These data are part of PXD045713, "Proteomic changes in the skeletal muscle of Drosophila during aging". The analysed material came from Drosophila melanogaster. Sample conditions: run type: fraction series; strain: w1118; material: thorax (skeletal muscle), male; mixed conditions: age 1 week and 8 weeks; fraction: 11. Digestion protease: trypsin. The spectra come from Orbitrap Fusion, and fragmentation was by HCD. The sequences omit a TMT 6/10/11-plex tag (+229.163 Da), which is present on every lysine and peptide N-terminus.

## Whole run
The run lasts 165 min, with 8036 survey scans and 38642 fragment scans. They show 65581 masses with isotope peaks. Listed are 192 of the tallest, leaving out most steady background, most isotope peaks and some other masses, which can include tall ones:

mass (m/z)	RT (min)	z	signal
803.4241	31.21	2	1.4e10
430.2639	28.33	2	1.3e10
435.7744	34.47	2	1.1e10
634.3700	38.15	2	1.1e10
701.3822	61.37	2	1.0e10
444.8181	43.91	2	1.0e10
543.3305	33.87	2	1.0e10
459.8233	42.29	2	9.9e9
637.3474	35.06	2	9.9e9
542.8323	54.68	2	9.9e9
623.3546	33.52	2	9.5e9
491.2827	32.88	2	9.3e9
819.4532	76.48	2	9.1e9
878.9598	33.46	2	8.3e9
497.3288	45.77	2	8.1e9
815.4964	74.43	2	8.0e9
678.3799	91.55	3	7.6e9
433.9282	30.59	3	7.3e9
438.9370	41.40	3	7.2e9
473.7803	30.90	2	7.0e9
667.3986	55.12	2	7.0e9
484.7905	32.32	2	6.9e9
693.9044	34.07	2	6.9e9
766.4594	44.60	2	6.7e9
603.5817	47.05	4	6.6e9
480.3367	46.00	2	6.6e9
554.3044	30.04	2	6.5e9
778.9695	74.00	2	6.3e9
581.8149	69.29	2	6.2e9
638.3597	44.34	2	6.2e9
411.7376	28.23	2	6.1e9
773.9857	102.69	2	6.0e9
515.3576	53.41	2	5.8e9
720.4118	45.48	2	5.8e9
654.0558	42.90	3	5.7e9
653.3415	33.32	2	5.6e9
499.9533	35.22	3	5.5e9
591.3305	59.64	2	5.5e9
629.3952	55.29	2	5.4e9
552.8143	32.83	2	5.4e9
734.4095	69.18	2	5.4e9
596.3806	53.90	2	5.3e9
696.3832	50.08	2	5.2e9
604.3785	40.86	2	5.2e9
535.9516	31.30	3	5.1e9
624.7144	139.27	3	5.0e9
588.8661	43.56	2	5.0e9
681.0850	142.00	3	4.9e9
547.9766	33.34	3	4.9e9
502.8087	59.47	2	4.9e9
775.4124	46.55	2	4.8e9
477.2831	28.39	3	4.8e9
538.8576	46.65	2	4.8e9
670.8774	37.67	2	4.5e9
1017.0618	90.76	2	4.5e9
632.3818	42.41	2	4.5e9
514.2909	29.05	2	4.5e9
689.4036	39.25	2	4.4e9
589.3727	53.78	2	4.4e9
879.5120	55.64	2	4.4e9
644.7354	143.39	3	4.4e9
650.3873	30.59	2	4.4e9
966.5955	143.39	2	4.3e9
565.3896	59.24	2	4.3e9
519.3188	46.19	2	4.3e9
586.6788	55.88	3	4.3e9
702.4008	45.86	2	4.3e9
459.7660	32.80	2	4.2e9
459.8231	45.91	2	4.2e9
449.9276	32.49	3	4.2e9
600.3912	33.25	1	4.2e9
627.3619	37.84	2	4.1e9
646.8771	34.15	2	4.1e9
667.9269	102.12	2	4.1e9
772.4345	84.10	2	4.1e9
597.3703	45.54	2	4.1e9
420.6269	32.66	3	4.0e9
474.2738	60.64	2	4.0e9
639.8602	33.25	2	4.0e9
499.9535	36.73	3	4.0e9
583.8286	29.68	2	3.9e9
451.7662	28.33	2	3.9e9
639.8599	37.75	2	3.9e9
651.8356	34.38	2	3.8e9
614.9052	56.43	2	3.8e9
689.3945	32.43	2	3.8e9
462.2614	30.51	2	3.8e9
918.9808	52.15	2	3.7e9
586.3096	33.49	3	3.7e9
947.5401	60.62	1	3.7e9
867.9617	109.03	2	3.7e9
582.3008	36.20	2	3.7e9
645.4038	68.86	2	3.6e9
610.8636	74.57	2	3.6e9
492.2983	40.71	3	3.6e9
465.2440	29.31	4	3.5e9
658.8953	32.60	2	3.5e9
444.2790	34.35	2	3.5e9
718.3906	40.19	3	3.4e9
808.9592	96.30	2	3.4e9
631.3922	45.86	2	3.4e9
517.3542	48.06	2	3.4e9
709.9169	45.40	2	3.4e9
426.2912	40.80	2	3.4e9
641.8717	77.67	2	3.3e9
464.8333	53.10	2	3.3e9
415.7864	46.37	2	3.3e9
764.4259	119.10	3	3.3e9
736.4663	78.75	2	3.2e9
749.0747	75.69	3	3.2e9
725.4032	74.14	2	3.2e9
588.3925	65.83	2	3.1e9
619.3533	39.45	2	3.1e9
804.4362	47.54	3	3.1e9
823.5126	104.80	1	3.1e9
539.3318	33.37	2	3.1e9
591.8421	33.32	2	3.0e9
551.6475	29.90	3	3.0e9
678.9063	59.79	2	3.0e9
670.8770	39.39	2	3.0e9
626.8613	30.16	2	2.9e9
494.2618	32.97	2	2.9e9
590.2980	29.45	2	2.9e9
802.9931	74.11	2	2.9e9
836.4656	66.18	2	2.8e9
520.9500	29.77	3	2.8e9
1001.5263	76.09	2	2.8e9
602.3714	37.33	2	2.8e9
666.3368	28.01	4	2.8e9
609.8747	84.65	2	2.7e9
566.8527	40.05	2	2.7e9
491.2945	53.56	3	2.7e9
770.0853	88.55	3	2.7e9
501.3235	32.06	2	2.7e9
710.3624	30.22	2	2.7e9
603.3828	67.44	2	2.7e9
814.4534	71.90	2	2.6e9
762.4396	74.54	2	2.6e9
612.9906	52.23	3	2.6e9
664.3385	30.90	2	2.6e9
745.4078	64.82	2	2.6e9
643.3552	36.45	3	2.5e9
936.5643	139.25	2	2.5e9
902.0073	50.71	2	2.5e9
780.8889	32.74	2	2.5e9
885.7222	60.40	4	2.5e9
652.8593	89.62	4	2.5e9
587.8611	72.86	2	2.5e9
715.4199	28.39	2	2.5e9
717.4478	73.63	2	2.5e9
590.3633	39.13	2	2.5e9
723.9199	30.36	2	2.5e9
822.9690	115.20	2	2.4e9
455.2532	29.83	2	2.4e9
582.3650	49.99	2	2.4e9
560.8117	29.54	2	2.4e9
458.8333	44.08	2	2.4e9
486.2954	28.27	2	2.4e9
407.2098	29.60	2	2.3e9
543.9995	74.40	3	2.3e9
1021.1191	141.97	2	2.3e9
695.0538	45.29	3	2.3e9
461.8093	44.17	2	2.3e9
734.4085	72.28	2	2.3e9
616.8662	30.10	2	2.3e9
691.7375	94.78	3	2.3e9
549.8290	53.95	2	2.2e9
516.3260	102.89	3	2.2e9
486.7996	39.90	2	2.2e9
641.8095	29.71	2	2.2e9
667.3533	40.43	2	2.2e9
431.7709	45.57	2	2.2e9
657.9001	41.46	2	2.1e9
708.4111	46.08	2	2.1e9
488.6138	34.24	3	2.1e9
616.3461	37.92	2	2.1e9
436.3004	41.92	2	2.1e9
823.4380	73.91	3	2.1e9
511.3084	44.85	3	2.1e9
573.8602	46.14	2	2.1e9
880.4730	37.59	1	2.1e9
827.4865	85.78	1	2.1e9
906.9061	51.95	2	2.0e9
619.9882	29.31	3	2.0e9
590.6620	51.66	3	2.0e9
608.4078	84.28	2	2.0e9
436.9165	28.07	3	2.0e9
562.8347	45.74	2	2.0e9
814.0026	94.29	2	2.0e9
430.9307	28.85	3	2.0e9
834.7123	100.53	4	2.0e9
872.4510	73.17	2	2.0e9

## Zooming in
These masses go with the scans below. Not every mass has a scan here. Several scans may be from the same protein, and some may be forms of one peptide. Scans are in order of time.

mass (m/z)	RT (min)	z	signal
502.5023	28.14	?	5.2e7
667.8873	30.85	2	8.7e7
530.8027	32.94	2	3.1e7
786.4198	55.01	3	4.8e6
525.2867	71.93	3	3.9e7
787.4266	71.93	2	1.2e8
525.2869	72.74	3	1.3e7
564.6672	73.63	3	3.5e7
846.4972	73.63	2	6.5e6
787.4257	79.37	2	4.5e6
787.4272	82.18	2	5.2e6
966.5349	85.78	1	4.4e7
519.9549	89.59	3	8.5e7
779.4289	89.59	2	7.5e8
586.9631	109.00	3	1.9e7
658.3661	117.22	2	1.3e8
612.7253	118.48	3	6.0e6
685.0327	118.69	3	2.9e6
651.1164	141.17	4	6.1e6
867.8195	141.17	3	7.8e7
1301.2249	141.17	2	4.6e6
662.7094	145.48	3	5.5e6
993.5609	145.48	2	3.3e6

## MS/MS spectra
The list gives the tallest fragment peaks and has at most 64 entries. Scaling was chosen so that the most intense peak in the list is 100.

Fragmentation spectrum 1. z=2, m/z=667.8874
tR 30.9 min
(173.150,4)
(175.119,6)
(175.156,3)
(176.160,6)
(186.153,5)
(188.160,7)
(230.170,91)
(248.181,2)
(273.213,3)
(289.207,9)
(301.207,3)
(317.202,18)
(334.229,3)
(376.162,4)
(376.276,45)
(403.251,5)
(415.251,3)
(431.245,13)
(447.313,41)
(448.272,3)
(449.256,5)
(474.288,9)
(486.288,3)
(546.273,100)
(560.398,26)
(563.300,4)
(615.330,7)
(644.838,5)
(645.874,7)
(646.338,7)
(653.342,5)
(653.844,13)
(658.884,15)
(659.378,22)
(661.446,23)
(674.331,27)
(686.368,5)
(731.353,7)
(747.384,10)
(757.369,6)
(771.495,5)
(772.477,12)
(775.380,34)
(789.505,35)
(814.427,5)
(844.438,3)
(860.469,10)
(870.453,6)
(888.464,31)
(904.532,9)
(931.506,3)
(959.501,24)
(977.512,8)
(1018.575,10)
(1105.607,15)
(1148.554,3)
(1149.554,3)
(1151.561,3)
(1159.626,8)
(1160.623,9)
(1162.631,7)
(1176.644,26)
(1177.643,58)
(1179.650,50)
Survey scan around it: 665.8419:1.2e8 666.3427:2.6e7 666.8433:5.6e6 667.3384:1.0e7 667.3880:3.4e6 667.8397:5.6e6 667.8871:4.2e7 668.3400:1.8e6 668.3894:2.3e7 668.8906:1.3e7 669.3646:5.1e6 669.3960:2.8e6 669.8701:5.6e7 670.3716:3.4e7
Peptide call: SNDQTLAK
How sure: 0.99
Close rivals: none close
Peak annotations:
(173.150,4) <?>
(175.119,6) <?>
(175.156,3) <?>
(176.160,6) <?>
(186.153,5) <?>
(188.160,7) <?>
(230.170,91) <intact tag>
(248.181,2) <?>
(273.213,3) <?>
(289.207,9) <a1>
(301.207,3) <?>
(317.202,18) <b1>
(334.229,3) <?>
(376.162,4) <?>
(376.276,45) <y1>
(403.251,5) <a2>
(415.251,3) <?>
(431.245,13) <b2>
(447.313,41) <y2>
(448.272,3) <?>
(449.256,5) <?>
(474.288,9) <?>
(486.288,3) <?>
(546.273,100) <b3>
(560.398,26) <y3>
(563.300,4) <?>
(615.330,7) <?>
(644.838,5) <?>
(645.874,7) <?>
(646.338,7) <a4>
(653.342,5) <?>
(653.844,13) <?>
(658.884,15) <p-H2O++>
(659.378,22) <p-NH3++>
(661.446,23) <y4>
(674.331,27) <b4>
(686.368,5) <?>
(731.353,7) <?>
(747.384,10) <a5>
(757.369,6) <b5-H2O>
(771.495,5) <y5-H2O>
(772.477,12) <y5-NH3>
(775.380,34) <b5>
(789.505,35) <y5>
(814.427,5) <?>
(844.438,3) <?>
(860.469,10) <a6>
(870.453,6) <b6-H2O>
(888.464,31) <b6>
(904.532,9) <y6>
(931.506,3) <a7>
(959.501,24) <b7>
(977.512,8) <?>
(1018.575,10) <y7>
(1105.607,15) <?>
(1148.554,3) <?>
(1149.554,3) <?>
(1151.561,3) <?>
(1159.626,8) <?>
(1160.623,9) <?>
(1162.631,7) <?>
(1176.644,26) <?>
(1177.643,58) <?>
(1179.650,50) <?>

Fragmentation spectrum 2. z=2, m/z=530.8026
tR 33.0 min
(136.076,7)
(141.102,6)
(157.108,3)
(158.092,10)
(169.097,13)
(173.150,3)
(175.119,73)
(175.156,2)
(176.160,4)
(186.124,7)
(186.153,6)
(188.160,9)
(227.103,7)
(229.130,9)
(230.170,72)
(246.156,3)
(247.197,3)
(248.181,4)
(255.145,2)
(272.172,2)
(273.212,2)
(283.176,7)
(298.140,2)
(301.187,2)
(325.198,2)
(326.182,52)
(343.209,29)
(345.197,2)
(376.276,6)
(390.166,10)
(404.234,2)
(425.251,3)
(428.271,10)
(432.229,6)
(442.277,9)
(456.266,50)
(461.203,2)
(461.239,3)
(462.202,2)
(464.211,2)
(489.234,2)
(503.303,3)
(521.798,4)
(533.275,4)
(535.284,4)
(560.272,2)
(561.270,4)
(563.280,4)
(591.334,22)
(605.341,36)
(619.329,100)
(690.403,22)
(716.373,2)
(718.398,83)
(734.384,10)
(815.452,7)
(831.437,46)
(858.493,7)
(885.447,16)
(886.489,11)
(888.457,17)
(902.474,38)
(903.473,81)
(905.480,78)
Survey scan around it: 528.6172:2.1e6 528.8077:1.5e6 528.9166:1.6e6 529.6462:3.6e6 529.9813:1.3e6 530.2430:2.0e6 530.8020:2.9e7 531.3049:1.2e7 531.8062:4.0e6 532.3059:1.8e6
Peptide call: PEYVPAR
How sure: 0.99
Close rivals: none close
Peak annotations:
(136.076,7) <imm. Y>
(141.102,6) <internal PA-CO>
(157.108,3) <y1-H2O>
(158.092,10) <y1-NH3>
(169.097,13) <internal PA>
(173.150,3) <?>
(175.119,73) <y1>
(175.156,2) <?>
(176.160,4) <?>
(186.124,7) <?>
(186.153,6) <?>
(188.160,9) <?>
(227.103,7) <?>
(229.130,9) <y2-NH3>
(230.170,72) <intact tag>
(246.156,3) <y2>
(247.197,3) <?>
(248.181,4) <?>
(255.145,2) <?>
(272.172,2) <?>
(273.212,2) <?>
(283.176,7) <?>
(298.140,2) <?>
(301.187,2) <?>
(325.198,2) <y3-H2O>
(326.182,52) <y3-NH3>
(343.209,29) <y3>
(345.197,2) <?>
(376.276,6) <?>
(390.166,10) <?>
(404.234,2) <?>
(425.251,3) <y4-NH3>
(428.271,10) <a2>
(432.229,6) <?>
(442.277,9) <y4>
(456.266,50) <b2>
(461.203,2) <?>
(461.239,3) <?>
(462.202,2) <?>
(464.211,2) <?>
(489.234,2) <internal EYVP>
(503.303,3) <?>
(521.798,4) <p-H2O++>
(533.275,4) <?>
(535.284,4) <?>
(560.272,2) <?>
(561.270,4) <?>
(563.280,4) <?>
(591.334,22) <a3>
(605.341,36) <y5>
(619.329,100) <b3>
(690.403,22) <a4>
(716.373,2) <y6-H2O>
(718.398,83) <b4>
(734.384,10) <y6>
(815.452,7) <b5>
(831.437,46) <?>
(858.493,7) <a6>
(885.447,16) <?>
(886.489,11) <b6>
(888.457,17) <?>
(902.474,38) <?>
(903.473,81) <?>
(905.480,78) <?>

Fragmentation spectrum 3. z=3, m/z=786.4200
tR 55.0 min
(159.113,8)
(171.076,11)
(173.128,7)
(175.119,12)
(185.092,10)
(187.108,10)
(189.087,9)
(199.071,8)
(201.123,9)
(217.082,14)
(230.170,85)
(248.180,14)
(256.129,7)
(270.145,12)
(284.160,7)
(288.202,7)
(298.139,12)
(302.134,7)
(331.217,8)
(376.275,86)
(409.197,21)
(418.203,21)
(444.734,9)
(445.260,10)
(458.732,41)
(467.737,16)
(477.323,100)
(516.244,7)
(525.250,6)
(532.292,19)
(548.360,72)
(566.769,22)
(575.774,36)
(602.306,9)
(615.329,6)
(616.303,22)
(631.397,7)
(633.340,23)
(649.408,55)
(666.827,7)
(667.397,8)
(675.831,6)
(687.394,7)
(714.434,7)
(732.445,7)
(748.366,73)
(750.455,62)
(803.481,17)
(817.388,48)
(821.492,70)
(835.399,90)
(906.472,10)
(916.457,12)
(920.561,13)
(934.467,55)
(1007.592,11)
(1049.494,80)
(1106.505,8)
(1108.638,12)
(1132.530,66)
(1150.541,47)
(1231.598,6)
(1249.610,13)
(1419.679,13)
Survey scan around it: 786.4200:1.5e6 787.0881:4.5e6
Peptide call: TNSTDSVDTVTSVATTATK
How sure: 0.99
Close rivals: none close
Peak annotations:
(159.113,8) <internal SV-CO>
(171.076,11) <internal ST-H2O>
(173.128,7) <internal TV-CO>
(175.119,12) <?>
(185.092,10) <?>
(187.108,10) <internal SV>
(189.087,9) <internal ST>
(199.071,8) <internal TD-H2O>
(201.123,9) <internal TV>
(217.082,14) <internal TD>
(230.170,85) <intact tag>
(248.180,14) <?>
(256.129,7) <?>
(270.145,12) <?>
(284.160,7) <?>
(288.202,7) <?>
(298.139,12) <?>
(302.134,7) <internal DSV>
(331.217,8) <b1>
(376.275,86) <y1>
(409.197,21) <?>
(418.203,21) <?>
(444.734,9) <?>
(445.260,10) <b2>
(458.732,41) <?>
(467.737,16) <?>
(477.323,100) <y2>
(516.244,7) <?>
(525.250,6) <?>
(532.292,19) <b3>
(548.360,72) <y3>
(566.769,22) <?>
(575.774,36) <?>
(602.306,9) <?>
(615.329,6) <b4-H2O>
(616.303,22) <?>
(631.397,7) <y4-H2O>
(633.340,23) <b4>
(649.408,55) <y4>
(666.827,7) <?>
(667.397,8) <?>
(675.831,6) <?>
(687.394,7) <?>
(714.434,7) <?>
(732.445,7) <y5-H2O>
(748.366,73) <b5>
(750.455,62) <y5>
(803.481,17) <y6-H2O>
(817.388,48) <b6-H2O>
(821.492,70) <y6>
(835.399,90) <b6>
(906.472,10) <a7>
(916.457,12) <b7-H2O>
(920.561,13) <y7>
(934.467,55) <b7>
(1007.592,11) <y8>
(1049.494,80) <b8>
(1106.505,8) <?>
(1108.638,12) <y9>
(1132.530,66) <b9-H2O>
(1150.541,47) <b9>
(1231.598,6) <b10-H2O>
(1249.610,13) <b10>
(1419.679,13) <b12-H2O>

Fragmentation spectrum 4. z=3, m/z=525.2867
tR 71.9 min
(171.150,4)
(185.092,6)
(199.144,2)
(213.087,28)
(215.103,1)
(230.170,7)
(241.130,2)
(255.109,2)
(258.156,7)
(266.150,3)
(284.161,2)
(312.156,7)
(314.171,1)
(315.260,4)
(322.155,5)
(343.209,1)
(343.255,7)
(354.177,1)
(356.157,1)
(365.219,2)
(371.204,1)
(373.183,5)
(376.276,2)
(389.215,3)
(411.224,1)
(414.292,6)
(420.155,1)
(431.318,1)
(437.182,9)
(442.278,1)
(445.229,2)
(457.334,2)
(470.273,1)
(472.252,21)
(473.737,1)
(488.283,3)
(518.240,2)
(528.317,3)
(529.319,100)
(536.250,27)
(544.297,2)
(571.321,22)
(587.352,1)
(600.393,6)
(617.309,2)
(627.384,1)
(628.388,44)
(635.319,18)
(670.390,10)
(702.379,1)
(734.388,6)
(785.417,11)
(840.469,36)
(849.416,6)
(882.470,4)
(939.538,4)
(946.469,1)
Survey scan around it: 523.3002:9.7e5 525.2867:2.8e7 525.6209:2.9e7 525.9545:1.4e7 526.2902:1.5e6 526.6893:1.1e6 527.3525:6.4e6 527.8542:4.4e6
Peptide call: IADVPDVVVDRM(+15.99)
How sure: 0.99
Close rivals: none close
Peak annotations:
(171.150,4) <internal VV-CO>
(185.092,6) <internal PD-CO>
(199.144,2) <internal VV>
(213.087,28) <internal PD>
(215.103,1) <internal DV>
(230.170,7) <intact tag>
(241.130,2) <?>
(255.109,2) <?>
(258.156,7) <y2-CH4SO>
(266.150,3) <?>
(284.161,2) <?>
(312.156,7) <internal DVP>
(314.171,1) <internal DVV>
(315.260,4) <a1>
(322.155,5) <y2>
(343.209,1) <?>
(343.255,7) <b1>
(354.177,1) <?>
(356.157,1) <?>
(365.219,2) <?>
(371.204,1) <internal VDR>
(373.183,5) <y3-CH4SO>
(376.276,2) <?>
(389.215,3) <?>
(411.224,1) <internal VPDV>
(414.292,6) <b2>
(420.155,1) <y3-NH3>
(431.318,1) <?>
(437.182,9) <y3>
(442.278,1) <?>
(445.229,2) <?>
(457.334,2) <?>
(470.273,1) <internal VVDR>
(472.252,21) <y4-CH4SO>
(473.737,1) <y8++>
(488.283,3) <?>
(518.240,2) <y4-H2O>
(528.317,3) <?>
(529.319,100) <b3>
(536.250,27) <y4>
(544.297,2) <?>
(571.321,22) <y5-CH4SO>
(587.352,1) <?>
(600.393,6) <a4>
(617.309,2) <y5-H2O>
(627.384,1) <?>
(628.388,44) <b4>
(635.319,18) <y5>
(670.390,10) <y6-CH4SO>
(702.379,1) <?>
(734.388,6) <y6>
(785.417,11) <y7-CH4SO>
(840.469,36) <b6>
(849.416,6) <y7>
(882.470,4) <y8-CH4SO>
(939.538,4) <b7>
(946.469,1) <y8>

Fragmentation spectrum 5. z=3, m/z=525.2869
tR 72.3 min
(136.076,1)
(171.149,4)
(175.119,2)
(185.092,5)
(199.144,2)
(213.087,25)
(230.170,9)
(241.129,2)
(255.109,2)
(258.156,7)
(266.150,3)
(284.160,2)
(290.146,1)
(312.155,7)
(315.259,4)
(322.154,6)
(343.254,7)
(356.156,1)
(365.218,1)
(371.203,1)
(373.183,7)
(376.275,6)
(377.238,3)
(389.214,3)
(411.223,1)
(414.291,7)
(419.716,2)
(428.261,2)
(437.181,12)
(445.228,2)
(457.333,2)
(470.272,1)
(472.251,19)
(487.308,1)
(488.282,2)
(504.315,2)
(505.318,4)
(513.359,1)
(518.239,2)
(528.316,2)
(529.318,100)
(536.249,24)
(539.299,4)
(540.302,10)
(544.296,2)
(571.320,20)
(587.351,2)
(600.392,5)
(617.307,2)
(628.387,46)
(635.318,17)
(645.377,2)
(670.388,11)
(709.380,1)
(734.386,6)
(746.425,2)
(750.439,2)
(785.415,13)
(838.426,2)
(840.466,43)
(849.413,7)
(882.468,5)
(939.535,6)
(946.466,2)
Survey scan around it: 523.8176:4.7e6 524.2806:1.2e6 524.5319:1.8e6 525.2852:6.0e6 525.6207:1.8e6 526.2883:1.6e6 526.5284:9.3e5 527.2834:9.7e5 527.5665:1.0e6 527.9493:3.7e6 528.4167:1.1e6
The same precursor as scan 4 and at about the same time. Recurring here: that scan's b7, y2, y3, y4, y5, y6, y7 and y8.
Peptide call: IADVPDVVVDRM(+15.99)
How sure: 0.99
Close rivals: none close
Peak annotations:
(136.076,1) <?>
(171.149,4) <internal VV-CO>
(175.119,2) <?>
(185.092,5) <internal PD-CO>
(199.144,2) <internal VV>
(213.087,25) <internal PD>
(230.170,9) <intact tag>
(241.129,2) <?>
(255.109,2) <?>
(258.156,7) <y2-CH4SO>
(266.150,3) <?>
(284.160,2) <?>
(290.146,1) <?>
(312.155,7) <internal DVP>
(315.259,4) <a1>
(322.154,6) <y2>
(343.254,7) <b1>
(356.156,1) <?>
(365.218,1) <?>
(371.203,1) <internal VDR>
(373.183,7) <y3-CH4SO>
(376.275,6) <?>
(377.238,3) <?>
(389.214,3) <?>
(411.223,1) <internal VPDV>
(414.291,7) <b2>
(419.716,2) <?>
(428.261,2) <?>
(437.181,12) <y3>
(445.228,2) <?>
(457.333,2) <?>
(470.272,1) <internal VVDR>
(472.251,19) <y4-CH4SO>
(487.308,1) <?>
(488.282,2) <?>
(504.315,2) <?>
(505.318,4) <?>
(513.359,1) <?>
(518.239,2) <y4-H2O>
(528.316,2) <?>
(529.318,100) <b3>
(536.249,24) <y4>
(539.299,4) <?>
(540.302,10) <?>
(544.296,2) <?>
(571.320,20) <y5-CH4SO>
(587.351,2) <?>
(600.392,5) <a4>
(617.307,2) <y5-H2O>
(628.387,46) <b4>
(635.318,17) <y5>
(645.377,2) <?>
(670.388,11) <y6-CH4SO>
(709.380,1) <?>
(734.386,6) <y6>
(746.425,2) <?>
(750.439,2) <?>
(785.415,13) <y7-CH4SO>
(838.426,2) <?>
(840.466,43) <b6>
(849.413,7) <y7>
(882.468,5) <y8-CH4SO>
(939.535,6) <b7>
(946.466,2) <y8>

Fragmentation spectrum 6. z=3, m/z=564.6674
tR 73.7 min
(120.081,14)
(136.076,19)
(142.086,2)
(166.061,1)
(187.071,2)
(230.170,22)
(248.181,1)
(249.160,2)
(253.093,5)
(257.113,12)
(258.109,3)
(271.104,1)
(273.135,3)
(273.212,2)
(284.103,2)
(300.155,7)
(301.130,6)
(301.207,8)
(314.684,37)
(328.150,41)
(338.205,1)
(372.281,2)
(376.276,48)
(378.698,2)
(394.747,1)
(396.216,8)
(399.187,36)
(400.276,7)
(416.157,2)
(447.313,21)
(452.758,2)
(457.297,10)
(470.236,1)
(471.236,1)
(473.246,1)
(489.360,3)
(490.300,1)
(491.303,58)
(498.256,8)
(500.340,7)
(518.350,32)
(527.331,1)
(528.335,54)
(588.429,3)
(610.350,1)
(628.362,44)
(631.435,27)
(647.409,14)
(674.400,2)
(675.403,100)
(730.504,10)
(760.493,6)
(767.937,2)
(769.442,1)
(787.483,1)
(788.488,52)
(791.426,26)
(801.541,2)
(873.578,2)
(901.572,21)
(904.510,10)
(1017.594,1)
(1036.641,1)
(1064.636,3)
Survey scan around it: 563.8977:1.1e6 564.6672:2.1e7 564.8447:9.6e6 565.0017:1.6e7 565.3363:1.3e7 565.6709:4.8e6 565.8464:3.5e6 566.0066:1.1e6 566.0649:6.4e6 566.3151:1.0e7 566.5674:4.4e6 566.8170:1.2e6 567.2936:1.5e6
Peptide call: AVGAFILYHDK
How sure: 0.99
Close rivals: none close
Peak annotations:
(120.081,14) <imm. F>
(136.076,19) <imm. Y>
(142.086,2) <?>
(166.061,1) <?>
(187.071,2) <?>
(230.170,22) <intact tag>
(248.181,1) <?>
(249.160,2) <?>
(253.093,5) <internal HD>
(257.113,12) <?>
(258.109,3) <?>
(271.104,1) <?>
(273.135,3) <internal YH-CO>
(273.212,2) <a1>
(284.103,2) <?>
(300.155,7) <?>
(301.130,6) <internal YH>
(301.207,8) <b1>
(314.684,37) <y3++>
(328.150,41) <?>
(338.205,1) <?>
(372.281,2) <a2>
(376.276,48) <y1>
(378.698,2) <?>
(394.747,1) <?>
(396.216,8) <y4++>
(399.187,36) <?>
(400.276,7) <b2>
(416.157,2) <internal YHD>
(447.313,21) <?>
(452.758,2) <y5++>
(457.297,10) <b3>
(470.236,1) <?>
(471.236,1) <?>
(473.246,1) <?>
(489.360,3) <?>
(490.300,1) <?>
(491.303,58) <y2>
(498.256,8) <?>
(500.340,7) <a4>
(518.350,32) <?>
(527.331,1) <?>
(528.335,54) <b4>
(588.429,3) <?>
(610.350,1) <y3-H2O>
(628.362,44) <y3>
(631.435,27) <?>
(647.409,14) <a5>
(674.400,2) <?>
(675.403,100) <b5>
(730.504,10) <?>
(760.493,6) <a6>
(767.937,2) <?>
(769.442,1) <?>
(787.483,1) <?>
(788.488,52) <b6>
(791.426,26) <y4>
(801.541,2) <?>
(873.578,2) <a7>
(901.572,21) <b7>
(904.510,10) <y5>
(1017.594,1) <y6>
(1036.641,1) <a8>
(1064.636,3) <b8>

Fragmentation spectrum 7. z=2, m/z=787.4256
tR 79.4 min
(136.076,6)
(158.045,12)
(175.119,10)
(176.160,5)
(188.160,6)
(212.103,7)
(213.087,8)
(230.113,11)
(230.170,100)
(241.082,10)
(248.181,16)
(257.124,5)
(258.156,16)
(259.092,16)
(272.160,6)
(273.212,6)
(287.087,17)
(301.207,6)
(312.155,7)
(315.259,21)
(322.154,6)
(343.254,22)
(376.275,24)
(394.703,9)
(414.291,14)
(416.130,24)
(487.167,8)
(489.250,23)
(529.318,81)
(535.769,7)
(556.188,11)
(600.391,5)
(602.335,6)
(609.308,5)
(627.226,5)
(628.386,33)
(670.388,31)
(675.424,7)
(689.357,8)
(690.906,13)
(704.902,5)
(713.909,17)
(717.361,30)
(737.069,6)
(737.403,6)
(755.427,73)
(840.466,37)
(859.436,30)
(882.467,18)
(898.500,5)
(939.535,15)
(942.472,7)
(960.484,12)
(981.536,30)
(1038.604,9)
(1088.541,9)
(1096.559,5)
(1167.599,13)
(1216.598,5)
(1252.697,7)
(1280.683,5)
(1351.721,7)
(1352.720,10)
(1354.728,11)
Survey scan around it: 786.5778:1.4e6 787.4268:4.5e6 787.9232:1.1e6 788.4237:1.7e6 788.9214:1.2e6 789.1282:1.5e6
The same neutral mass as scan 4, in a different charge state, but 7 min later. The peaks in common include that scan's b1, b2, b3, b4, b6, b7 and y2.
Peptide call: IADVPDVVVDRM(+15.99)
How sure: 0.99
Close rivals: none close
Peak annotations:
(136.076,6) <?>
(158.045,12) <?>
(175.119,10) <?>
(176.160,5) <?>
(188.160,6) <?>
(212.103,7) <?>
(213.087,8) <?>
(230.113,11) <?>
(230.170,100) <intact tag>
(241.082,10) <?>
(248.181,16) <?>
(257.124,5) <?>
(258.156,16) <y2-CH4SO>
(259.092,16) <?>
(272.160,6) <?>
(273.212,6) <?>
(287.087,17) <?>
(301.207,6) <?>
(312.155,7) <internal DVP>
(315.259,21) <a1>
(322.154,6) <y2>
(343.254,22) <b1>
(376.275,24) <?>
(394.703,9) <?>
(414.291,14) <b2>
(416.130,24) <?>
(487.167,8) <?>
(489.250,23) <?>
(529.318,81) <b3>
(535.769,7) <?>
(556.188,11) <?>
(600.391,5) <a4>
(602.335,6) <?>
(609.308,5) <?>
(627.226,5) <?>
(628.386,33) <b4>
(670.388,31) <y6-CH4SO>
(675.424,7) <?>
(689.357,8) <?>
(690.906,13) <?>
(704.902,5) <b11++>
(713.909,17) <?>
(717.361,30) <y6-NH3>
(737.069,6) <?>
(737.403,6) <?>
(755.427,73) <p-CH4SO++>
(840.466,37) <b6>
(859.436,30) <?>
(882.467,18) <y8-CH4SO>
(898.500,5) <?>
(939.535,15) <b7>
(942.472,7) <?>
(960.484,12) <?>
(981.536,30) <y9-CH4SO>
(1038.604,9) <b8>
(1088.541,9) <?>
(1096.559,5) <y10-CH4SO>
(1167.599,13) <y11-CH4SO>
(1216.598,5) <?>
(1252.697,7) <b10>
(1280.683,5) <?>
(1351.721,7) <?>
(1352.720,10) <?>
(1354.728,11) <?>

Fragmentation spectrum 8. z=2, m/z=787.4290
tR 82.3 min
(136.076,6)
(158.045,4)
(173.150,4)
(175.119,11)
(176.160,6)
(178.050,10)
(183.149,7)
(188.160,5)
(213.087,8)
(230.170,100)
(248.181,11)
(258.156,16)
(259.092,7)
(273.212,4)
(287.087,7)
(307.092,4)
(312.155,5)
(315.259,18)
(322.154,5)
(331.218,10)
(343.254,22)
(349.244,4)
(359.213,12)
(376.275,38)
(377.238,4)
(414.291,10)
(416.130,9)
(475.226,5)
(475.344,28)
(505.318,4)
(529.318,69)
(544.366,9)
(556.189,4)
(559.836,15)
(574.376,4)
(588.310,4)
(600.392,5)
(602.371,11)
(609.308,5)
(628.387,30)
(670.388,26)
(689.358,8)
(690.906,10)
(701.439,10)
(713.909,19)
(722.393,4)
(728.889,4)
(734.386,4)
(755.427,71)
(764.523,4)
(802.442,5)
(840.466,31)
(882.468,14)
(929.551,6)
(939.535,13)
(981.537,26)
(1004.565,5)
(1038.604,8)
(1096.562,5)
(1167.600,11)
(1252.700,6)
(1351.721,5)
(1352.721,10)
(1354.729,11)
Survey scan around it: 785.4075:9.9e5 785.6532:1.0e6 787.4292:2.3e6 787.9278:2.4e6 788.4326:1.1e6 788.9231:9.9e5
The same neutral mass as scan 5, at another charge, but 10 min later. Recurring here: that scan's b1, b2, b3, b4, b6, b7, y2 and y6.
Peptide call: IADVPDVVVDRM(+15.99)
How sure: 0.99
Close rivals: none close
Peak annotations:
(136.076,6) <?>
(158.045,4) <?>
(173.150,4) <?>
(175.119,11) <?>
(176.160,6) <?>
(178.050,10) <?>
(183.149,7) <?>
(188.160,5) <?>
(213.087,8) <?>
(230.170,100) <intact tag>
(248.181,11) <?>
(258.156,16) <y2-CH4SO>
(259.092,7) <?>
(273.212,4) <?>
(287.087,7) <?>
(307.092,4) <?>
(312.155,5) <internal DVP>
(315.259,18) <a1>
(322.154,5) <y2>
(331.218,10) <?>
(343.254,22) <b1>
(349.244,4) <?>
(359.213,12) <?>
(376.275,38) <?>
(377.238,4) <?>
(414.291,10) <b2>
(416.130,9) <?>
(475.226,5) <?>
(475.344,28) <?>
(505.318,4) <?>
(529.318,69) <b3>
(544.366,9) <?>
(556.189,4) <?>
(559.836,15) <?>
(574.376,4) <?>
(588.310,4) <?>
(600.392,5) <a4>
(602.371,11) <?>
(609.308,5) <?>
(628.387,30) <b4>
(670.388,26) <y6-CH4SO>
(689.358,8) <?>
(690.906,10) <?>
(701.439,10) <?>
(713.909,19) <?>
(722.393,4) <?>
(728.889,4) <?>
(734.386,4) <y6>
(755.427,71) <p-CH4SO++>
(764.523,4) <?>
(802.442,5) <?>
(840.466,31) <b6>
(882.468,14) <y8-CH4SO>
(929.551,6) <?>
(939.535,13) <b7>
(981.537,26) <y9-CH4SO>
(1004.565,5) <?>
(1038.604,8) <b8>
(1096.562,5) <y10-CH4SO>
(1167.600,11) <y11-CH4SO>
(1252.700,6) <b10>
(1351.721,5) <?>
(1352.721,10) <?>
(1354.729,11) <?>

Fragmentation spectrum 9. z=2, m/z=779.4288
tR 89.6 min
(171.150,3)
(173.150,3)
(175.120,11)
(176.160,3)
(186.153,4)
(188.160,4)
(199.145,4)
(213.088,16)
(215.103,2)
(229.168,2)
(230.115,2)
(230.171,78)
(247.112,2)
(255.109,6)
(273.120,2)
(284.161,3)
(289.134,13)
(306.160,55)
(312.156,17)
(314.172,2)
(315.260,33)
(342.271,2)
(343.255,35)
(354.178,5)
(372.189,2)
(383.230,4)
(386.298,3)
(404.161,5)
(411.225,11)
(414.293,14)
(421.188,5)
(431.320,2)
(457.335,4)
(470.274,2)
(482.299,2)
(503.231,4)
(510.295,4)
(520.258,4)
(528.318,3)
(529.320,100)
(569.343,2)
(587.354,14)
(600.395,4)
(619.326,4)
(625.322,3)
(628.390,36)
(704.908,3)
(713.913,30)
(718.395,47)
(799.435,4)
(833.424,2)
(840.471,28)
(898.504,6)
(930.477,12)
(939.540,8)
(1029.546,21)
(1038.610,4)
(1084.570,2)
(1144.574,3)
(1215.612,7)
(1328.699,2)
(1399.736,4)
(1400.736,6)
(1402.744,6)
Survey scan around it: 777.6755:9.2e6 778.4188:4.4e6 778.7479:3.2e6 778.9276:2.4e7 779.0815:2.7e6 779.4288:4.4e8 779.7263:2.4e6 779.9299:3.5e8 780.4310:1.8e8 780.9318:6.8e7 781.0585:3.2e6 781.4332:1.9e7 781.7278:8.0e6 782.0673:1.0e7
Against scan 7, this peptide measures about 15.99 Da lighter. The peaks in common include scan 7's b1, b2, b3, b4, b6, b7, b8 and b11++. Shifted by that mass: scan 7's y2 to 306.160.
Peptide call: IADVPDVVVDRM
How sure: 0.99
Close rivals: none close
Peak annotations:
(171.150,3) <internal VV-CO>
(173.150,3) <?>
(175.120,11) <?>
(176.160,3) <?>
(186.153,4) <?>
(188.160,4) <?>
(199.145,4) <internal VV>
(213.088,16) <internal PD>
(215.103,2) <internal DV>
(229.168,2) <?>
(230.115,2) <?>
(230.171,78) <intact tag>
(247.112,2) <?>
(255.109,6) <?>
(273.120,2) <?>
(284.161,3) <?>
(289.134,13) <y2-NH3>
(306.160,55) <y2>
(312.156,17) <internal DVP>
(314.172,2) <internal DVV>
(315.260,33) <a1>
(342.271,2) <?>
(343.255,35) <b1>
(354.178,5) <?>
(372.189,2) <?>
(383.230,4) <?>
(386.298,3) <a2>
(404.161,5) <y3-NH3>
(411.225,11) <internal VPDV>
(414.293,14) <b2>
(421.188,5) <y3>
(431.320,2) <?>
(457.335,4) <?>
(470.274,2) <internal VVDR>
(482.299,2) <?>
(503.231,4) <y4-NH3>
(510.295,4) <internal PDVVV>
(520.258,4) <y4>
(528.318,3) <?>
(529.320,100) <b3>
(569.343,2) <?>
(587.354,14) <?>
(600.395,4) <a4>
(619.326,4) <y5>
(625.322,3) <internal PDVVVD>
(628.390,36) <b4>
(704.908,3) <b11++>
(713.913,30) <?>
(718.395,47) <y6>
(799.435,4) <?>
(833.424,2) <y7>
(840.471,28) <b6>
(898.504,6) <?>
(930.477,12) <y8>
(939.540,8) <b7>
(1029.546,21) <y9>
(1038.610,4) <b8>
(1084.570,2) <?>
(1144.574,3) <y10>
(1215.612,7) <y11>
(1328.699,2) <?>
(1399.736,4) <?>
(1400.736,6) <?>
(1402.744,6) <?>

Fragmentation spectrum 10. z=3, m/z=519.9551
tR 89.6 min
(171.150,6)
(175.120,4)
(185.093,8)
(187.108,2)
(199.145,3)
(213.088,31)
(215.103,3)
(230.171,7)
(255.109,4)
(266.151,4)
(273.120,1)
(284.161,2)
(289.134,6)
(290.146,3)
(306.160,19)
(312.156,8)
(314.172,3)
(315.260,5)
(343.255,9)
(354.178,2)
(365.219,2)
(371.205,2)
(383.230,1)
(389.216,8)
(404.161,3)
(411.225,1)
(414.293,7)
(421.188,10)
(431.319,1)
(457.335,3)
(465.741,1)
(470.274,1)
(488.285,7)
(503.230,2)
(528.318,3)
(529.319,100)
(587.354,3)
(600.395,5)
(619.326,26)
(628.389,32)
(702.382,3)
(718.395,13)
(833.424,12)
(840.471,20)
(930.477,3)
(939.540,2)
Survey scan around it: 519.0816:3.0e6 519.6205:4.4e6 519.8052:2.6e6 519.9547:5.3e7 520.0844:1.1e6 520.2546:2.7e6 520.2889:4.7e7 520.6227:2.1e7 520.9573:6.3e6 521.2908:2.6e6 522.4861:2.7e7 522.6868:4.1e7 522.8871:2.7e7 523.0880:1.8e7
The same neutral mass as scan 9, at another charge and at about the same time. Shared peaks include that scan's b6, b7, y2, y3, y5, y6, y7 and y8.
Peptide call: IADVPDVVVDRM
How sure: 0.99
Close rivals: none close
Peak annotations:
(171.150,6) <internal VV-CO>
(175.120,4) <?>
(185.093,8) <internal PD-CO>
(187.108,2) <internal DV-CO>
(199.145,3) <internal VV>
(213.088,31) <internal PD>
(215.103,3) <internal DV>
(230.171,7) <intact tag>
(255.109,4) <?>
(266.151,4) <?>
(273.120,1) <?>
(284.161,2) <?>
(289.134,6) <y2-NH3>
(290.146,3) <?>
(306.160,19) <y2>
(312.156,8) <internal DVP>
(314.172,3) <internal DVV>
(315.260,5) <a1>
(343.255,9) <b1>
(354.178,2) <?>
(365.219,2) <?>
(371.205,2) <internal VDR>
(383.230,1) <?>
(389.216,8) <?>
(404.161,3) <y3-NH3>
(411.225,1) <internal VPDV>
(414.293,7) <b2>
(421.188,10) <y3>
(431.319,1) <?>
(457.335,3) <?>
(465.741,1) <y8++>
(470.274,1) <internal VVDR>
(488.285,7) <?>
(503.230,2) <y4-NH3>
(528.318,3) <?>
(529.319,100) <b3>
(587.354,3) <?>
(600.395,5) <a4>
(619.326,26) <y5>
(628.389,32) <b4>
(702.382,3) <?>
(718.395,13) <y6>
(833.424,12) <y7>
(840.471,20) <b6>
(930.477,3) <y8>
(939.540,2) <b7>

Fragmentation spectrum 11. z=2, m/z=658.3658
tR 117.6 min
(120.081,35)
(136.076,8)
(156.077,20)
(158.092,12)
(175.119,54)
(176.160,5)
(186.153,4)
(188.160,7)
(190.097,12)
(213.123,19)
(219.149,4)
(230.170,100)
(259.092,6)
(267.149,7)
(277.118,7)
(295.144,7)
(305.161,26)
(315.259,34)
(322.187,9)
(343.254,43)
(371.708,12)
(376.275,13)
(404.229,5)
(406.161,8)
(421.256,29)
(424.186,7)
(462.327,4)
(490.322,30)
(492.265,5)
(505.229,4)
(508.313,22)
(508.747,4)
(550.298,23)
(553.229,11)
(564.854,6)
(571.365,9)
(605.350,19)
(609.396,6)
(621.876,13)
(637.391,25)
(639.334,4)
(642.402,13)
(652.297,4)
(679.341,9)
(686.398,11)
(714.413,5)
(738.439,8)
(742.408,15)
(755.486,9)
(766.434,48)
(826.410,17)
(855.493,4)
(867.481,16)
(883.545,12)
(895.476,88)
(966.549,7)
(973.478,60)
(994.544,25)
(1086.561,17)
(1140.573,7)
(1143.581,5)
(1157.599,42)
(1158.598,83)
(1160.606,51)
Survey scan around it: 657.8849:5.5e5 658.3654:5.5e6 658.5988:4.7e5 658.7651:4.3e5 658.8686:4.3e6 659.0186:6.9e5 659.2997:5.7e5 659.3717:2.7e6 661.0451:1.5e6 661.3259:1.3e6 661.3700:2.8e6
Peptide call: IFFEEVFR
How sure: 0.99
Close rivals: none close
Peak annotations:
(120.081,35) <imm. F>
(136.076,8) <?>
(156.077,20) <?>
(158.092,12) <y1-NH3>
(175.119,54) <y1>
(176.160,5) <?>
(186.153,4) <?>
(188.160,7) <?>
(190.097,12) <?>
(213.123,19) <?>
(219.149,4) <?>
(230.170,100) <intact tag>
(259.092,6) <internal EE>
(267.149,7) <internal FF-CO>
(277.118,7) <internal FE>
(295.144,7) <internal FF>
(305.161,26) <y2-NH3>
(315.259,34) <a1>
(322.187,9) <y2>
(343.254,43) <b1>
(371.708,12) <?>
(376.275,13) <?>
(404.229,5) <y3-NH3>
(406.161,8) <internal FEE>
(421.256,29) <y3>
(424.186,7) <internal FFE>
(462.327,4) <a2>
(490.322,30) <b2>
(492.265,5) <?>
(505.229,4) <internal FEEV>
(508.313,22) <?>
(508.747,4) <?>
(550.298,23) <y4>
(553.229,11) <internal FFEE>
(564.854,6) <?>
(571.365,9) <?>
(605.350,19) <?>
(609.396,6) <a3>
(621.876,13) <?>
(637.391,25) <b3>
(639.334,4) <?>
(642.402,13) <?>
(652.297,4) <?>
(679.341,9) <y5>
(686.398,11) <?>
(714.413,5) <?>
(738.439,8) <a4>
(742.408,15) <?>
(755.486,9) <?>
(766.434,48) <b4>
(826.410,17) <y6>
(855.493,4) <?>
(867.481,16) <a5>
(883.545,12) <?>
(895.476,88) <b5>
(966.549,7) <a6>
(973.478,60) <y7>
(994.544,25) <b6>
(1086.561,17) <?>
(1140.573,7) <?>
(1143.581,5) <?>
(1157.599,42) <?>
(1158.598,83) <?>
(1160.606,51) <?>

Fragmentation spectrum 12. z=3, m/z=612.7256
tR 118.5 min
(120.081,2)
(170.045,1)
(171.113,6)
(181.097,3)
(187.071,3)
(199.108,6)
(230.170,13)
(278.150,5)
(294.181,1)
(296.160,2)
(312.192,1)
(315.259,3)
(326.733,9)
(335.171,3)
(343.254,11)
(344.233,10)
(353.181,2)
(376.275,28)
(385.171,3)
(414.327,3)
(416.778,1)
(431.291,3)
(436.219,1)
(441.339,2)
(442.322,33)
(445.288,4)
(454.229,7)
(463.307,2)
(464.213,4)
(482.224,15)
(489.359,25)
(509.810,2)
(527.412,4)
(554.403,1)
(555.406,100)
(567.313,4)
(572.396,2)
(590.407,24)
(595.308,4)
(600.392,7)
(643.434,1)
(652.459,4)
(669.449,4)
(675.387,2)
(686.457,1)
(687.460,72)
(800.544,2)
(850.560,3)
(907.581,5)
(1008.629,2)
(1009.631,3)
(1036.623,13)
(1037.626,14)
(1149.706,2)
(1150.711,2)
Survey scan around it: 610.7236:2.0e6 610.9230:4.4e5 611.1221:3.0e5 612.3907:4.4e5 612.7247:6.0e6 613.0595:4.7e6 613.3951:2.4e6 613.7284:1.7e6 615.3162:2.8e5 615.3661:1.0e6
Peptide call: LVLPPTGELPTLK
How sure: 0.99
Close rivals: none close
Peak annotations:
(120.081,2) <?>
(170.045,1) <?>
(171.113,6) <internal PT-CO>
(181.097,3) <internal PT-H2O>
(187.071,3) <internal GE>
(199.108,6) <internal PT>
(230.170,13) <intact tag>
(278.150,5) <internal PPT-H2O>
(294.181,1) <internal LPT-H2O>
(296.160,2) <internal PPT>
(312.192,1) <internal LPT>
(315.259,3) <a1>
(326.733,9) <?>
(335.171,3) <?>
(343.254,11) <b1>
(344.233,10) <y4++>
(353.181,2) <internal PPTG>
(376.275,28) <y1>
(385.171,3) <internal PTGE>
(414.327,3) <a2>
(416.778,1) <?>
(431.291,3) <?>
(436.219,1) <?>
(441.339,2) <?>
(442.322,33) <b2>
(445.288,4) <?>
(454.229,7) <?>
(463.307,2) <?>
(464.213,4) <?>
(482.224,15) <internal PPTGE>
(489.359,25) <y2>
(509.810,2) <?>
(527.412,4) <a3>
(554.403,1) <?>
(555.406,100) <b3>
(567.313,4) <?>
(572.396,2) <y3-H2O>
(590.407,24) <y3>
(595.308,4) <internal PPTGEL>
(600.392,7) <?>
(643.434,1) <?>
(652.459,4) <b4>
(669.449,4) <y4-H2O>
(675.387,2) <?>
(686.457,1) <?>
(687.460,72) <y4>
(800.544,2) <y5>
(850.560,3) <b6>
(907.581,5) <b7>
(1008.629,2) <a8>
(1009.631,3) <?>
(1036.623,13) <b8>
(1037.626,14) <b8 13C>
(1149.706,2) <b9>
(1150.711,2) <?>

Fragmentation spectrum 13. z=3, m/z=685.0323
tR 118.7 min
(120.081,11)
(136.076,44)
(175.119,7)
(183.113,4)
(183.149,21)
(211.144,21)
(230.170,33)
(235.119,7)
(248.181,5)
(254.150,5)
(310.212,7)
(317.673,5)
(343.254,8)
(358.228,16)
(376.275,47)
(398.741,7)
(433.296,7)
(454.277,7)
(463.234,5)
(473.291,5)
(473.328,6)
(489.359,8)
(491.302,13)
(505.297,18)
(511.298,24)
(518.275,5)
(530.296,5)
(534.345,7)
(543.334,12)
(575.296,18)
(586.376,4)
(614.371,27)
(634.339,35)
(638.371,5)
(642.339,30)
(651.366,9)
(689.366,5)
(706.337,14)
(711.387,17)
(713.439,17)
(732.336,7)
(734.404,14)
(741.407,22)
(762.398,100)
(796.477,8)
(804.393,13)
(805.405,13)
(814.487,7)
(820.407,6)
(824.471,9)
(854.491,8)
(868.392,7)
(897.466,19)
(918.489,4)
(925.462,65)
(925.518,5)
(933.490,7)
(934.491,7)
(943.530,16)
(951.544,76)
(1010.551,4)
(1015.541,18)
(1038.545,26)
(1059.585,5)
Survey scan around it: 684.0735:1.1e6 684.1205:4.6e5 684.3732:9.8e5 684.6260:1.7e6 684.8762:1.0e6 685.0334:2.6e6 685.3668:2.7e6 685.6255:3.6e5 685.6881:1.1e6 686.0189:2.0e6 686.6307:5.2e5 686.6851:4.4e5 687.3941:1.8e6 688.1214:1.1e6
Peptide call: QFEQYLPLVMGPVM(+15.99)R
How sure: 0.99
Close rivals: none close
Peak annotations:
(120.081,11) <imm. F>
(136.076,44) <imm. Y>
(175.119,7) <y1>
(183.113,4) <?>
(183.149,21) <?>
(211.144,21) <?>
(230.170,33) <intact tag>
(235.119,7) <?>
(248.181,5) <?>
(254.150,5) <internal GPV>
(310.212,7) <internal PLV>
(317.673,5) <?>
(343.254,8) <?>
(358.228,16) <b1>
(376.275,47) <?>
(398.741,7) <?>
(433.296,7) <?>
(454.277,7) <y4-CH4SO>
(463.234,5) <?>
(473.291,5) <?>
(473.328,6) <?>
(489.359,8) <?>
(491.302,13) <?>
(505.297,18) <b2>
(511.298,24) <y5-CH4SO>
(518.275,5) <y4>
(530.296,5) <?>
(534.345,7) <?>
(543.334,12) <?>
(575.296,18) <y5>
(586.376,4) <?>
(614.371,27) <?>
(634.339,35) <b3>
(638.371,5) <?>
(642.339,30) <y6-CH4SO>
(651.366,9) <?>
(689.366,5) <?>
(706.337,14) <y6>
(711.387,17) <?>
(713.439,17) <?>
(732.336,7) <?>
(734.404,14) <a4>
(741.407,22) <y7-CH4SO>
(762.398,100) <b4>
(796.477,8) <?>
(804.393,13) <?>
(805.405,13) <y7>
(814.487,7) <?>
(820.407,6) <?>
(824.471,9) <?>
(854.491,8) <y8-CH4SO>
(868.392,7) <?>
(897.466,19) <a5>
(918.489,4) <y8>
(925.462,65) <b5>
(925.518,5) <?>
(933.490,7) <?>
(934.491,7) <?>
(943.530,16) <?>
(951.544,76) <y9-CH4SO>
(1010.551,4) <a6>
(1015.541,18) <y9>
(1038.545,26) <b6>
(1059.585,5) <?>

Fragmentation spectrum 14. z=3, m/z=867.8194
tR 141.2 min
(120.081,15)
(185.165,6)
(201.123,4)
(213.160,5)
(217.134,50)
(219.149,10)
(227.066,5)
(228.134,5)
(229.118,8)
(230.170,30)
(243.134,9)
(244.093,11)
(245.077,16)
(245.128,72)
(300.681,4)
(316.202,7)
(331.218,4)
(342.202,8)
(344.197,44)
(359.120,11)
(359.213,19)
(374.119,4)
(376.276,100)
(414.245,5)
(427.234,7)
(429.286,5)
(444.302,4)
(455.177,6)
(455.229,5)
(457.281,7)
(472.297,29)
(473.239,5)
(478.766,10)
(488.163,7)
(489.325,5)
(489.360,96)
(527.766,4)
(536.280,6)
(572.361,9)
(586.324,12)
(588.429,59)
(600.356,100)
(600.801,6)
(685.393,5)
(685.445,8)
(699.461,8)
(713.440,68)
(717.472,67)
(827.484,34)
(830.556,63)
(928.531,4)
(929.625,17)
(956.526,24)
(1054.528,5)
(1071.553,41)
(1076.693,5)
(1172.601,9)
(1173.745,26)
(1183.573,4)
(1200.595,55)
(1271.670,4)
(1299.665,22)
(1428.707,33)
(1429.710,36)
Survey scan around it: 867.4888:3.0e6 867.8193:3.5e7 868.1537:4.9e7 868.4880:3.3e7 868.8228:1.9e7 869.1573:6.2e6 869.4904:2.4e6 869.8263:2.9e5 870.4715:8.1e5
Peptide call: ELQINEDEVEPFVIEVLK
How sure: 0.99
Close rivals: none close
Peak annotations:
(120.081,15) <imm. F>
(185.165,6) <internal VI-CO>
(201.123,4) <internal EV-CO>
(213.160,5) <internal VI>
(217.134,50) <internal PF-CO>
(219.149,10) <?>
(227.066,5) <internal ED-H2O>
(228.134,5) <internal IN>
(229.118,8) <internal EV>
(230.170,30) <intact tag>
(243.134,9) <internal IE>
(244.093,11) <internal NE>
(245.077,16) <internal ED>
(245.128,72) <internal PF>
(300.681,4) <?>
(316.202,7) <?>
(331.218,4) <a1>
(342.202,8) <internal VIE>
(344.197,44) <internal PFV>
(359.120,11) <internal NED>
(359.213,19) <b1>
(374.119,4) <internal EDE>
(376.276,100) <y1>
(414.245,5) <?>
(427.234,7) <?>
(429.286,5) <?>
(444.302,4) <a2>
(455.177,6) <?>
(455.229,5) <?>
(457.281,7) <internal PFVI>
(472.297,29) <b2>
(473.239,5) <internal VEPF>
(478.766,10) <?>
(488.163,7) <internal NEDE>
(489.325,5) <?>
(489.360,96) <y2>
(527.766,4) <?>
(536.280,6) <?>
(572.361,9) <a3>
(586.324,12) <internal PFVIE>
(588.429,59) <y3>
(600.356,100) <b3>
(600.801,6) <?>
(685.393,5) <internal PFVIEV>
(685.445,8) <a4>
(699.461,8) <y4-H2O>
(713.440,68) <b4>
(717.472,67) <y4>
(827.484,34) <b5>
(830.556,63) <y5>
(928.531,4) <a6>
(929.625,17) <y6>
(956.526,24) <b6>
(1054.528,5) <b7-NH3>
(1071.553,41) <b7>
(1076.693,5) <y7>
(1172.601,9) <a8>
(1173.745,26) <y8>
(1183.573,4) <b8-NH3>
(1200.595,55) <b8>
(1271.670,4) <a9>
(1299.665,22) <b9>
(1428.707,33) <b10>
(1429.710,36) <b10 13C>

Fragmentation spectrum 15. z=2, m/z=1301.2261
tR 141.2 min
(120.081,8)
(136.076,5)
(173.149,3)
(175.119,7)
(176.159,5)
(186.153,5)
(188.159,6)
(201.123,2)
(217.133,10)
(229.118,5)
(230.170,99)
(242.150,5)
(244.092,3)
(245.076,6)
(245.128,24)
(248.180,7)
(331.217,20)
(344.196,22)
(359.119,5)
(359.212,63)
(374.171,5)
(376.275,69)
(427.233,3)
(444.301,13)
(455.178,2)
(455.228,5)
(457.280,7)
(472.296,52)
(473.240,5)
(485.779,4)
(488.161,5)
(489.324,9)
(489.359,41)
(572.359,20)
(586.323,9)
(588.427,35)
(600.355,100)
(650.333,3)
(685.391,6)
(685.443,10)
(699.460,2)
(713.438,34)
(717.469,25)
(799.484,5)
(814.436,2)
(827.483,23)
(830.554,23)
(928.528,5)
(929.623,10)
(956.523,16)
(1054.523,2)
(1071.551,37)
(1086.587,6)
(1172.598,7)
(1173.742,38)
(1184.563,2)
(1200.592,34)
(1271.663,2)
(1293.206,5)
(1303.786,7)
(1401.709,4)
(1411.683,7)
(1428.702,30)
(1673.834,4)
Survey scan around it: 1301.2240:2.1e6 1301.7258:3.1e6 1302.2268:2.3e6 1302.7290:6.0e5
Same neutral mass as scan 14, in a different charge state and at about the same time. Shared peaks include scan 14's b10, y1, y2, y3, y4, y5, y6 and y8.
Peptide call: ELQINEDEVEPFVIEVLK
How sure: 0.99
Close rivals: none close
Peak annotations:
(120.081,8) <imm. F>
(136.076,5) <?>
(173.149,3) <?>
(175.119,7) <?>
(176.159,5) <?>
(186.153,5) <?>
(188.159,6) <?>
(201.123,2) <internal EV-CO>
(217.133,10) <internal PF-CO>
(229.118,5) <internal EV>
(230.170,99) <intact tag>
(242.150,5) <internal LQ>
(244.092,3) <internal NE>
(245.076,6) <internal ED>
(245.128,24) <internal PF>
(248.180,7) <?>
(331.217,20) <a1>
(344.196,22) <internal PFV>
(359.119,5) <internal NED>
(359.212,63) <b1>
(374.171,5) <internal EPF>
(376.275,69) <y1>
(427.233,3) <?>
(444.301,13) <a2>
(455.178,2) <?>
(455.228,5) <?>
(457.280,7) <internal PFVI>
(472.296,52) <b2>
(473.240,5) <internal VEPF>
(485.779,4) <?>
(488.161,5) <internal NEDE>
(489.324,9) <?>
(489.359,41) <y2>
(572.359,20) <a3>
(586.323,9) <internal PFVIE>
(588.427,35) <y3>
(600.355,100) <b3>
(650.333,3) <?>
(685.391,6) <internal PFVIEV>
(685.443,10) <a4>
(699.460,2) <y4-H2O>
(713.438,34) <b4>
(717.469,25) <y4>
(799.484,5) <a5>
(814.436,2) <?>
(827.483,23) <b5>
(830.554,23) <y5>
(928.528,5) <a6>
(929.623,10) <y6>
(956.523,16) <b6>
(1054.523,2) <b7-NH3>
(1071.551,37) <b7>
(1086.587,6) <?>
(1172.598,7) <a8>
(1173.742,38) <y8>
(1184.563,2) <?>
(1200.592,34) <b8>
(1271.663,2) <?>
(1293.206,5) <?>
(1303.786,7) <?>
(1401.709,4) <?>
(1411.683,7) <b10-NH3>
(1428.702,30) <b10>
(1673.834,4) <?>

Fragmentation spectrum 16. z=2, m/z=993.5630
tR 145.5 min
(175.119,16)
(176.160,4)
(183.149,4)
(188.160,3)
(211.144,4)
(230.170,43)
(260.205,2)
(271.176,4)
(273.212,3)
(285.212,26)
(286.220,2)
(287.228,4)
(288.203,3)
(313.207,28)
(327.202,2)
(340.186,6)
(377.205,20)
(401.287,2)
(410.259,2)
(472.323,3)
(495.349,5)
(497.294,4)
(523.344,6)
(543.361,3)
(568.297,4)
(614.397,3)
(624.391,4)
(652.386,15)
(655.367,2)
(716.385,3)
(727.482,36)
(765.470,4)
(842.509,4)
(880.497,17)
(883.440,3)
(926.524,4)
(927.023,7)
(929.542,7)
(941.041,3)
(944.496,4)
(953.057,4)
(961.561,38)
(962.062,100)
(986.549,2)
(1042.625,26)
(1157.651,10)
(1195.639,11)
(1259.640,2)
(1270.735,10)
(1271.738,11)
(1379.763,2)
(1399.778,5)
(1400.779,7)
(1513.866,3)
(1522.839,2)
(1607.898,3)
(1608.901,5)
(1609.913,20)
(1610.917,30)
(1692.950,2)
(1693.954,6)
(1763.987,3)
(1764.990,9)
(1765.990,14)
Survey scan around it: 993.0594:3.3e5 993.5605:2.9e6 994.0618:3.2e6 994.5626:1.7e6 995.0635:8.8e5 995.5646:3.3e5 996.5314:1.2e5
Peptide call: M(+15.99)PLELDLSDLAAAILR
How sure: 0.99
Close rivals: none close
Peak annotations:
(175.119,16) <y1>
(176.160,4) <?>
(183.149,4) <?>
(188.160,3) <?>
(211.144,4) <?>
(230.170,43) <intact tag>
(260.205,2) <?>
(271.176,4) <y2-NH3>
(273.212,3) <?>
(285.212,26) <?>
(286.220,2) <?>
(287.228,4) <?>
(288.203,3) <y2>
(313.207,28) <?>
(327.202,2) <internal LAAA>
(340.186,6) <internal PLE>
(377.205,20) <b1>
(401.287,2) <y3>
(410.259,2) <b2-CH4SO>
(472.323,3) <y4>
(495.349,5) <?>
(497.294,4) <?>
(523.344,6) <b3-CH4SO>
(543.361,3) <y5>
(568.297,4) <internal PLELD>
(614.397,3) <y6>
(624.391,4) <?>
(652.386,15) <b4-CH4SO>
(655.367,2) <?>
(716.385,3) <b4>
(727.482,36) <y7>
(765.470,4) <b5-CH4SO>
(842.509,4) <y8>
(880.497,17) <b6-CH4SO>
(883.440,3) <?>
(926.524,4) <?>
(927.023,7) <?>
(929.542,7) <y9>
(941.041,3) <?>
(944.496,4) <b6>
(953.057,4) <?>
(961.561,38) <p-CH4SO++>
(962.062,100) <?>
(986.549,2) <?>
(1042.625,26) <y10>
(1157.651,10) <y11>
(1195.639,11) <b9-CH4SO>
(1259.640,2) <b9>
(1270.735,10) <y12>
(1271.738,11) <y12 13C>
(1379.763,2) <b11-CH4SO>
(1399.778,5) <y13>
(1400.779,7) <y13 13C>
(1513.866,3) <?>
(1522.839,2) <?>
(1607.898,3) <?>
(1608.901,5) <?>
(1609.913,20) <y15>
(1610.917,30) <y15 13C>
(1692.950,2) <?>
(1693.954,6) <?>
(1763.987,3) <?>
(1764.990,9) <?>
(1765.990,14) <?>

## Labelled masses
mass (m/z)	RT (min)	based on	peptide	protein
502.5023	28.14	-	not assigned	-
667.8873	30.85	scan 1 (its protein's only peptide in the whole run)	SNDQTLAK	homer (rests on one peptide)
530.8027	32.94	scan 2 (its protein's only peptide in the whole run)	PEYVPAR	Thioredoxin domain-containing protein 17 (Q32V02) (rests on one peptide)
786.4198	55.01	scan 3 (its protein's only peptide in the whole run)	TNSTDSVDTVTSVATTATK	CG10341 (rests on one peptide)
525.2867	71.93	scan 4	IADVPDVVVDRM(+15.99)	SERCA
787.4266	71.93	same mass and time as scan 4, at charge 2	IADVPDVVVDRM(+15.99)	SERCA
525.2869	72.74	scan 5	IADVPDVVVDRM(+15.99)	SERCA
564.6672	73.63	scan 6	AVGAFILYHDK	Karybeta3
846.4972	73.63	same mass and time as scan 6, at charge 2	AVGAFILYHDK	Karybeta3
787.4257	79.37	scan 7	IADVPDVVVDRM(+15.99)	SERCA
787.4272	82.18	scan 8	IADVPDVVVDRM(+15.99)	SERCA
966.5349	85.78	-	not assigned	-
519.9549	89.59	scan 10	IADVPDVVVDRM	SERCA
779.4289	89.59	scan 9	IADVPDVVVDRM	SERCA
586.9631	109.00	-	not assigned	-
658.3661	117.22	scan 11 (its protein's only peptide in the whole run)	IFFEEVFR	Sytalpha (rests on one peptide)
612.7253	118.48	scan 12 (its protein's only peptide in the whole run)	LVLPPTGELPTLK	Asap (rests on one peptide)
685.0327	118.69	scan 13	QFEQYLPLVMGPVM(+15.99)R	Karybeta3
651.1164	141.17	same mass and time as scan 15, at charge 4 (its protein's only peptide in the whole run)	ELQINEDEVEPFVIEVLK	eIF3m (rests on one peptide)
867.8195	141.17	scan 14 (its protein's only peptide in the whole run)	ELQINEDEVEPFVIEVLK	eIF3m (rests on one peptide)
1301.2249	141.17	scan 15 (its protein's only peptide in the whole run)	ELQINEDEVEPFVIEVLK	eIF3m (rests on one peptide)
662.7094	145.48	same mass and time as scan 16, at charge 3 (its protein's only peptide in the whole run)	M(+15.99)PLELDLSDLAAAILR	Msr-110 (rests on one peptide)
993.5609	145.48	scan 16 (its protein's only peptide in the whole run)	M(+15.99)PLELDLSDLAAAILR	Msr-110 (rests on one peptide)

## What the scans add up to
- Scans 6 and 13: 2 peptides of FI07923p (Karybeta3, Q9VN44). These scans cover residues 193-203 and 619-633 of its 1105 residues.